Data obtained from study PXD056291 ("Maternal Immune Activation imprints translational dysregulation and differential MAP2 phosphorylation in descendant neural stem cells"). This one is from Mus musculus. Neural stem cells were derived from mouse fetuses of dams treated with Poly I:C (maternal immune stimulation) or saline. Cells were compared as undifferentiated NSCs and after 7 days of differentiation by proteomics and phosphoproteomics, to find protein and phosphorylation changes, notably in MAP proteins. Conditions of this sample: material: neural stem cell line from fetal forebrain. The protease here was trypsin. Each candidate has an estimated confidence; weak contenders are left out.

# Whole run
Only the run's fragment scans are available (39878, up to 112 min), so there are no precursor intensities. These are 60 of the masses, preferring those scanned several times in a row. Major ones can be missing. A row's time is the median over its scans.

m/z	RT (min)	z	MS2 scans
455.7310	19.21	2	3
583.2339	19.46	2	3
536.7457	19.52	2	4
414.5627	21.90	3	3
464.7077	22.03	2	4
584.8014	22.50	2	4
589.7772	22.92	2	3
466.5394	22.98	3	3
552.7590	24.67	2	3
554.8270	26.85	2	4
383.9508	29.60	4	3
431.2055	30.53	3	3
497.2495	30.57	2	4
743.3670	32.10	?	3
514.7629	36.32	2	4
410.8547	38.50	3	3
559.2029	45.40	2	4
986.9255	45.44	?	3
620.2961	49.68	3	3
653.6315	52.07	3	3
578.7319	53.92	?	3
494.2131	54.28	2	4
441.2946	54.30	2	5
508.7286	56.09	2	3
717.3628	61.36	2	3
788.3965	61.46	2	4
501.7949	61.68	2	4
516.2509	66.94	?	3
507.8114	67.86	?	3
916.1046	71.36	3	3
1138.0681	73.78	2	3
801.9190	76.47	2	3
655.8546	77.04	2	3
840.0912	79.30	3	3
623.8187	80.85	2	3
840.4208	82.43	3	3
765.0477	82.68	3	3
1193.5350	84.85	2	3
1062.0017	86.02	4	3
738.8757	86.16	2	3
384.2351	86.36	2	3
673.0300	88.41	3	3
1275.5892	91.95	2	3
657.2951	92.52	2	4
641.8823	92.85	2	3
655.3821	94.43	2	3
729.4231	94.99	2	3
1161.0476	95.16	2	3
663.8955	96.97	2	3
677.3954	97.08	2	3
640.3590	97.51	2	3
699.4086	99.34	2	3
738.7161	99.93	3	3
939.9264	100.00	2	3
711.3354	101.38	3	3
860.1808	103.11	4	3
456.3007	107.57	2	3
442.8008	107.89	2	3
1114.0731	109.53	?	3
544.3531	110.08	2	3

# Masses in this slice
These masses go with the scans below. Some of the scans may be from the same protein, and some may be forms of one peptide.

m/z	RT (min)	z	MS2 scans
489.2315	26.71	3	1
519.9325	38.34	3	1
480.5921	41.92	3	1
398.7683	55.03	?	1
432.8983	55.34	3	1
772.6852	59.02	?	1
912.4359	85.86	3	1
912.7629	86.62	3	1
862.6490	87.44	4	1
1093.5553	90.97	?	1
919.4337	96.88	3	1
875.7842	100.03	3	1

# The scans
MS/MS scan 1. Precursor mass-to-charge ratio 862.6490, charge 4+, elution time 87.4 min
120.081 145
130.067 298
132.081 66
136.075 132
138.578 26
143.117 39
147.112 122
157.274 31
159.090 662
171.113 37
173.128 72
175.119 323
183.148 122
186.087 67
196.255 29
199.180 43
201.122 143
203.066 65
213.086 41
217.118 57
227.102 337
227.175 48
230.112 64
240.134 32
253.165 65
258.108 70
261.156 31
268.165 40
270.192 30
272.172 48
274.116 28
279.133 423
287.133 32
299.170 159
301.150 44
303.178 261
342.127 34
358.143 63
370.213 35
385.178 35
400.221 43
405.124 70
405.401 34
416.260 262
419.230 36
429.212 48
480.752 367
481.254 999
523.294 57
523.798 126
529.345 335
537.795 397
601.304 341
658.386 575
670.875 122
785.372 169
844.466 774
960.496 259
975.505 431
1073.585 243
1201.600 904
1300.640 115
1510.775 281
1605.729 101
First choice: VAQTQAGEAAGGWTGQESLSDSDPEMWELLQR (probable, 90%)
Protein: Serine hydroxymethyltransferase, mitochondrial (Shmt2, Q9CZN7)
Ions assigned: {"175.12": "y1", "303.18": "y2", "416.26": "y3", "529.35": "y4", "658.39": "y5", "844.47": "y6", "975.51": "y7", "1201.60": "y9", "601.30": "y9^2", "1605.73": "y13", "171.11": "b2", "299.17": "b3", "400.22": "b4", "785.37": "b8", "143.12": "a2", "173.13": "internal-SL-CO", "186.09": "internal-GQ", "199.18": "internal-LL-CO", "201.12": "internal-SL", "203.07": "internal-SD", "213.09": "internal-DP", "227.10": "internal-PE", "227.18": "internal-LL", "230.11": "internal-QT", "258.11": "internal-QE", "287.13": "internal-TGQ", "301.15": "internal-AQT", "342.13": "internal-DPE", "358.14": "internal-PEM", "405.12": "internal-SDSD", "429.21": "internal-WEL", "159.09": "imm(W)"}

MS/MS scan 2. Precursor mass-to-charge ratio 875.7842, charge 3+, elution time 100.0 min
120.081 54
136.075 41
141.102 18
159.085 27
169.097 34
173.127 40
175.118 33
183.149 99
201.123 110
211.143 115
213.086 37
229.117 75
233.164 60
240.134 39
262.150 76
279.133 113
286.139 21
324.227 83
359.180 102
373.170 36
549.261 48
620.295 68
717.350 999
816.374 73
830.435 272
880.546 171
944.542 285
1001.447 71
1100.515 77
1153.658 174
First choice: LFDDPDLGGAVSLGDPLLLPAASESR (probable, 90%)
Protein: HCLS1-binding protein 3 (Hs1bp3, Q3TC93)
Ions assigned: {"175.12": "y1", "262.15": "y2", "549.26": "y5", "620.30": "y6", "717.35": "y7", "359.18": "y7^2", "830.44": "y8", "1153.66": "y11", "816.37": "b7", "1001.45": "b10", "1100.52": "b11", "233.16": "a2", "141.10": "internal-PA-CO", "169.10": "internal-PA", "173.13": "internal-SL-CO", "183.15": "internal-PL-CO", "201.12": "internal-SL", "211.14": "internal-PL", "213.09": "internal-DP", "229.12": "internal-DL", "240.13": "internal-PAA", "286.14": "internal-DLG", "324.23": "internal-PLL", "373.17": "internal-SLGD", "120.08": "imm(F)"}

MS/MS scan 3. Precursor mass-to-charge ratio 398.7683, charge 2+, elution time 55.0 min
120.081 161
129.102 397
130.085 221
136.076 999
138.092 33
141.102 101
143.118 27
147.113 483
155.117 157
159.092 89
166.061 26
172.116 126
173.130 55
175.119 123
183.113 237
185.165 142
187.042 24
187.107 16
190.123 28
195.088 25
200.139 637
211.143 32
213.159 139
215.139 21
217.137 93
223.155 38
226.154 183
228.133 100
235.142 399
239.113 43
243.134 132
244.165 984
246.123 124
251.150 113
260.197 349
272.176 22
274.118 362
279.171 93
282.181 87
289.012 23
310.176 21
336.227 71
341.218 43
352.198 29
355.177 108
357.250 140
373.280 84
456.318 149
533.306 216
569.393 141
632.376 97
First choice: NLIVIPK (secure, 99%)
Protein: 1,5-anhydro-D-fructose reductase (Akr1e2, Q9DCT1)
Ions assigned: {"147.11": "y1", "244.17": "y2", "357.25": "y3", "456.32": "y4", "228.13": "b2", "341.22": "b3", "129.10": "y1-H2O", "130.09": "y1-NH3", "226.15": "y2-H2O", "200.14": "a2"}

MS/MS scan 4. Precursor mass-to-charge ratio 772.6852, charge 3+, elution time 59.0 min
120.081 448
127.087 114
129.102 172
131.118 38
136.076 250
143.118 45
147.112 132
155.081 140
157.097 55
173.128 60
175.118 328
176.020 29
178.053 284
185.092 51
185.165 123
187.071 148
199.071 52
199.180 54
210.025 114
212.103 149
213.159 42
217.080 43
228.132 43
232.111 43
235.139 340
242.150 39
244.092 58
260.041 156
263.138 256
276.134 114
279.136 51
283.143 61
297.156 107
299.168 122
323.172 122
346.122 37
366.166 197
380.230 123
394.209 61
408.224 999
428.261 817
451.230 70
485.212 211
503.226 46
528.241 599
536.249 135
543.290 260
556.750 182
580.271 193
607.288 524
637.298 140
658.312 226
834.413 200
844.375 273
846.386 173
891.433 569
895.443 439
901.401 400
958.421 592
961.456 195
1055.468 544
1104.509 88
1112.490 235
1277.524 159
First choice: VYFQSPPGAAGEGPGGADDDGPVR (probable, 90%)
Protein: Protein phosphatase 1 regulatory subunit 14B (Ppp1r14b, Q62084)
Ions assigned: {"175.12": "y1", "428.26": "y4", "543.29": "y5", "658.31": "y6", "844.38": "y8", "901.40": "y9", "958.42": "y10", "1055.47": "y11", "528.24": "y11^2", "1112.49": "y12", "556.75": "y12^2", "846.39": "y19^2", "263.14": "b2", "607.29": "b5-H2O", "235.14": "a2", "127.09": "internal-PG-CO", "155.08": "internal-PG", "157.10": "internal-SP-CO", "185.09": "internal-SP", "187.07": "internal-GE", "212.10": "internal-GPG", "244.09": "internal-GEG", "276.13": "internal-FQ", "297.16": "internal-PGAA", "323.17": "internal-PPGA", "394.21": "internal-PPGAA", "451.23": "internal-PPGAAG", "120.08": "imm(F)", "136.08": "imm(Y)"}

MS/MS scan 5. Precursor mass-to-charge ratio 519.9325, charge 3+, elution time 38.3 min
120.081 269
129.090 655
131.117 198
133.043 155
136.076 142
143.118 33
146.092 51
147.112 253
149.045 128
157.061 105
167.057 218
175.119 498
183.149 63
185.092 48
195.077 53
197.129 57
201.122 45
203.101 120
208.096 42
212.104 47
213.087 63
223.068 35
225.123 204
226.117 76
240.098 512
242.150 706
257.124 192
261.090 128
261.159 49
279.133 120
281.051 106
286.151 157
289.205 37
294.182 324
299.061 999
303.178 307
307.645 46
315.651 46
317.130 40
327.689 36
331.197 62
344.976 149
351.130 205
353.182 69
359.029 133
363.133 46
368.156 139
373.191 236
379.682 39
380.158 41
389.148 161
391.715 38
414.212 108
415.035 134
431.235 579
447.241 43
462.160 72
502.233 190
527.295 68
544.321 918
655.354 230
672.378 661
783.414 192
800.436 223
First choice: LQMEQQQQLQQR (secure, 99%)
Protein: Mitochondrial import receptor subunit TOM22 homolog (Tomm22, Q9CPQ3)
Ions assigned: {"175.12": "y1", "303.18": "y2", "431.24": "y3", "544.32": "y4", "672.38": "y5", "800.44": "y6", "242.15": "b2", "373.19": "b3", "502.23": "b4", "286.15": "y2-NH3", "414.21": "y3-NH3", "527.30": "y4-NH3", "655.35": "y5-NH3", "783.41": "y6-NH3", "225.12": "b2-NH3", "257.12": "internal-QQ", "261.09": "internal-ME", "389.15": "internal-QME"}

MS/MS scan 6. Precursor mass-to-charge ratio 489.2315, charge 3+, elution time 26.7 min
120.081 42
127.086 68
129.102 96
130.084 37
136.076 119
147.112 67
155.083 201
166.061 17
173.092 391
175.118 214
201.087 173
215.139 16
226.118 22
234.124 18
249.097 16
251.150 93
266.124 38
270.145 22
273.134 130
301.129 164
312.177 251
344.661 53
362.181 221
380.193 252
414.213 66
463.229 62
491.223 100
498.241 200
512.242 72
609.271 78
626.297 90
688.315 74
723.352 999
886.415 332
First choice: AEELHYPQGEHR (secure, 99%)
Protein: Reticulocalbin-2 (Rcn2, Q8BP92)
Ions assigned: {"175.12": "y1", "312.18": "y2", "498.24": "y4", "626.30": "y5", "723.35": "y6", "362.18": "y6^2", "886.42": "y7", "512.24": "y8^2", "201.09": "b2", "609.27": "y5-NH3", "173.09": "a2", "226.12": "internal-PQ", "251.15": "internal-LH", "273.13": "internal-HY-CO", "301.13": "internal-HY", "380.19": "internal-ELH", "414.21": "internal-LHY", "136.08": "imm(Y)"}

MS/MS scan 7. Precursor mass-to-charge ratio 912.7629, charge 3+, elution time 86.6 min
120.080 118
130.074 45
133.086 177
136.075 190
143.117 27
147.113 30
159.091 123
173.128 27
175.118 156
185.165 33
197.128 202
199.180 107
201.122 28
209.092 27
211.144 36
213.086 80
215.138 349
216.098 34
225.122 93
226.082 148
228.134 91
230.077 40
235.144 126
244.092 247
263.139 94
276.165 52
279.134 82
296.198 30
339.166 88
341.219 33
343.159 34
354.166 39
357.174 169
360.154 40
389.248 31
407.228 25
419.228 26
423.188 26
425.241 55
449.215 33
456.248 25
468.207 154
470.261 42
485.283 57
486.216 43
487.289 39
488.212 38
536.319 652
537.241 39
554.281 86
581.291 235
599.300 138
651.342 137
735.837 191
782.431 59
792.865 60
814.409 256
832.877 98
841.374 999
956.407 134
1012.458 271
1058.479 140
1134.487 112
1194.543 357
First choice: EIENLILNDPDFQHEDYN[Deamidated]FLTR (secure, 98%)
Protein: Peroxisomal acyl-coenzyme A oxidase 1 (Acox1, Q9R0H0)
Ions assigned: {"175.12": "y1", "276.17": "y2", "389.25": "y3", "536.32": "y4", "651.34": "y5", "814.41": "y6", "1058.48": "y8", "735.84": "y11^2", "956.41": "y15^2", "486.22": "b4", "599.30": "b5", "130.07": "y2-NH3^2", "832.88": "y13-H2O^2", "225.12": "b2-H2O", "354.17": "b3-H2O", "468.21": "b4-H2O", "581.29": "b5-H2O", "215.14": "a2", "213.09": "internal-DP", "216.10": "internal-EN-CO", "226.08": "internal-EN-H2O", "228.13": "internal-NL", "230.08": "internal-ND", "244.09": "internal-EN", "339.17": "internal-IEN-H2O", "341.22": "internal-NLI", "343.16": "internal-LND", "357.17": "internal-IEN", "360.15": "internal-PDF", "470.26": "internal-IENL", "488.21": "internal-PDFQ", "120.08": "imm(F)", "136.08": "imm(Y)"}

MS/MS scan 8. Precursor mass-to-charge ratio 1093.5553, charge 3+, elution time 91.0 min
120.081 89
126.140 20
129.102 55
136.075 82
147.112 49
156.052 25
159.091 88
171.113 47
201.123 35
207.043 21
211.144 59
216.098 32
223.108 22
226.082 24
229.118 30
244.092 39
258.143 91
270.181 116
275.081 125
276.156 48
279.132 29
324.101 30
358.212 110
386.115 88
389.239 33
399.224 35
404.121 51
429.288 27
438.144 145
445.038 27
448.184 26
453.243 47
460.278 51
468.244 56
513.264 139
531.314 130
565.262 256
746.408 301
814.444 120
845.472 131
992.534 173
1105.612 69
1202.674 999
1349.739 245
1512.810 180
First choice: DFFDAEIKKLGVENC[Carbamidomethyl]YFPIFVSQAALEK (probable, 90%)
Protein: Bifunctional glutamate/proline--tRNA ligase (Eprs1, Q8CGC7)
Ions assigned: {"147.11": "y1", "276.16": "y2", "389.24": "y3", "460.28": "y4", "531.31": "y5", "746.41": "y7", "845.47": "y8", "992.53": "y9", "1105.61": "y10", "1202.67": "y11", "1349.74": "y12", "1512.81": "y13", "129.10": "y1-H2O", "258.14": "y2-H2O", "171.11": "internal-LG", "201.12": "internal-VE-CO", "211.14": "internal-PI", "216.10": "internal-SQ", "226.08": "internal-EN-H2O", "229.12": "internal-VE", "244.09": "internal-EN", "270.18": "internal-LGV", "275.08": "internal-NC[Carbamidomethyl]", "324.10": "internal-C[Carbamidomethyl]Y", "358.21": "internal-FPI", "386.12": "internal-ENC[Carbamidomethyl]-H2O", "399.22": "internal-LGVE", "404.12": "internal-ENC[Carbamidomethyl]", "438.14": "internal-NC[Carbamidomethyl]Y", "120.08": "imm(F)", "136.08": "imm(Y)"}

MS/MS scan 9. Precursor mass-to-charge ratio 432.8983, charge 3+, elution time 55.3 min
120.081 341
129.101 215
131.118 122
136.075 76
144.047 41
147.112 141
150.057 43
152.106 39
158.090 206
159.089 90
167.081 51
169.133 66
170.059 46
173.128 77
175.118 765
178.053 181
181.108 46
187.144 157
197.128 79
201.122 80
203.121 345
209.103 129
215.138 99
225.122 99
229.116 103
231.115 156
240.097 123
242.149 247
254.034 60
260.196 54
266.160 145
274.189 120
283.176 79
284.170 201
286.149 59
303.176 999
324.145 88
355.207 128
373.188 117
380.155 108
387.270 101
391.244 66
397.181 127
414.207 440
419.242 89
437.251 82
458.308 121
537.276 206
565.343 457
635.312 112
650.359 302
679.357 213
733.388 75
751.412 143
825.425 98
First choice: LQMVEMPLAHK (secure, 99%)
Protein: Serpin H1 (Serpinh1, P19324)
Ions assigned: {"147.11": "y1", "284.17": "y2", "355.21": "y3", "565.34": "y5", "283.18": "y5^2", "825.43": "y7", "242.15": "b2", "373.19": "b3", "129.10": "y1-H2O", "266.16": "y2-H2O", "679.36": "y6-NH3", "225.12": "b2-NH3"}

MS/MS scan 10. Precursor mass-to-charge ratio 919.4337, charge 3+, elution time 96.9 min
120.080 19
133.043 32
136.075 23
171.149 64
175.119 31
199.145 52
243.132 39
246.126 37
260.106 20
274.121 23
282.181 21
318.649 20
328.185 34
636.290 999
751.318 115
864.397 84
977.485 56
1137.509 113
First choice: VVESEDYSQQLEIVC[Carbamidomethyl]LIDPGC[Carbamidomethyl]FR (probable, 90%)
Protein: Ribosome maturation protein SBDS (Sbds, P70122)
Ions assigned: {"175.12": "y1", "636.29": "y5", "318.65": "y5^2", "751.32": "y6", "864.40": "y7", "977.49": "y8", "1137.51": "y9", "199.15": "b2", "328.19": "b3", "171.15": "a2", "243.13": "internal-LE", "246.13": "internal-C[Carbamidomethyl]L-CO", "260.11": "internal-VC[Carbamidomethyl]", "274.12": "internal-C[Carbamidomethyl]L", "120.08": "imm(F)", "133.04": "imm(C(cam))", "136.08": "imm(Y)"}

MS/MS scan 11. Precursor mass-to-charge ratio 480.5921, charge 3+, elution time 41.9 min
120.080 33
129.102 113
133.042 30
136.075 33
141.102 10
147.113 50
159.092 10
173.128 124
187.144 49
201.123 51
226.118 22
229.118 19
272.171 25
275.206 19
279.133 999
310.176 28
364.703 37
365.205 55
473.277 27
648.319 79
First choice: unassigned

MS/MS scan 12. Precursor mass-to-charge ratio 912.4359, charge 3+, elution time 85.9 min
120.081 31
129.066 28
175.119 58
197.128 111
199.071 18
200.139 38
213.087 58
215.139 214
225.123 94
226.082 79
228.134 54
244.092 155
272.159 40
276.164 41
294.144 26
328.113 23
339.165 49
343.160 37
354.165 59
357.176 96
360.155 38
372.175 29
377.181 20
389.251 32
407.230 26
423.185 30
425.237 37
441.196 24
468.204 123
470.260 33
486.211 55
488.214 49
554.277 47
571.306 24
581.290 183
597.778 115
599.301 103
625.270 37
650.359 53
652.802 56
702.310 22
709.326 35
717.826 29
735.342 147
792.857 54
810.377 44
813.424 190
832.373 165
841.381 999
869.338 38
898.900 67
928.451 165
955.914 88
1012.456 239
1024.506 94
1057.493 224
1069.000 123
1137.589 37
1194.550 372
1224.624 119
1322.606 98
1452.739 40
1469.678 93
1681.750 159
Compared with scan 7, this peptide measures about 0.98 Da lighter. Shared peaks include that scan's b5, y1, y2 and y3. Moved by the same mass, divided by the ion's charge: that scan's y5 to 650.36, y6 to 813.42, y8 to 1057.49, y11^2 to 735.34, y15^2 to 955.91.
First choice: EIENLILNDPDFQHEDYNFLTR (secure, 99%)
Protein: Peroxisomal acyl-coenzyme A oxidase 1 (Acox1, Q9R0H0)
Ions assigned: {"175.12": "y1", "276.16": "y2", "389.25": "y3", "650.36": "y5", "813.42": "y6", "928.45": "y7", "1057.49": "y8", "1194.55": "y9", "597.78": "y9^2", "1322.61": "y10", "1469.68": "y11", "735.34": "y11^2", "792.86": "y12^2", "1681.75": "y13", "841.38": "y13^2", "898.90": "y14^2", "955.91": "y15^2", "1012.46": "y16^2", "1069.00": "y17^2", "372.18": "b3", "599.30": "b5", "652.80": "y10-H2O^2", "832.37": "y13-H2O^2", "225.12": "b2-H2O", "354.17": "b3-H2O", "468.20": "b4-H2O", "581.29": "b5-H2O", "215.14": "a2", "571.31": "a5", "200.14": "internal-NL-CO", "213.09": "internal-DP", "226.08": "internal-EN-H2O", "228.13": "internal-NL", "244.09": "internal-EN", "328.11": "internal-DPD", "339.17": "internal-IEN-H2O", "343.16": "internal-LND", "357.18": "internal-IEN", "360.16": "internal-PDF", "470.26": "internal-IENL", "488.21": "internal-PDFQ", "625.27": "internal-PDFQH", "120.08": "imm(F)"}

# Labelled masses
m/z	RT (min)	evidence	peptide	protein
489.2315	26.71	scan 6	AEELHYPQGEHR	Rcn2
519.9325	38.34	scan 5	LQMEQQQQLQQR	Tomm22
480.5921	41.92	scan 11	not assigned	-
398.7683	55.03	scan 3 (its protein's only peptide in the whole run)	NLIVIPK	Akr1e2 (rests on one peptide)
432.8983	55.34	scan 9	LQMVEMPLAHK	Serpinh1
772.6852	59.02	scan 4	VYFQSPPGAAGEGPGGADDDGPVR	Ppp1r14b
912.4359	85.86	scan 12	EIENLILNDPDFQHEDYNFLTR	Acox1
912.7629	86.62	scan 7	EIENLILNDPDFQHEDYN[Deamidated]FLTR	Acox1
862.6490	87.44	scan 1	VAQTQAGEAAGGWTGQESLSDSDPEMWELLQR	Shmt2
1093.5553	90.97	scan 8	DFFDAEIKKLGVENC[Carbamidomethyl]YFPIFVSQAALEK	Eprs1
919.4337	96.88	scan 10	VVESEDYSQQLEIVC[Carbamidomethyl]LIDPGC[Carbamidomethyl]FR	Sbds
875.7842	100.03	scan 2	LFDDPDLGGAVSLGDPLLLPAASESR	Hs1bp3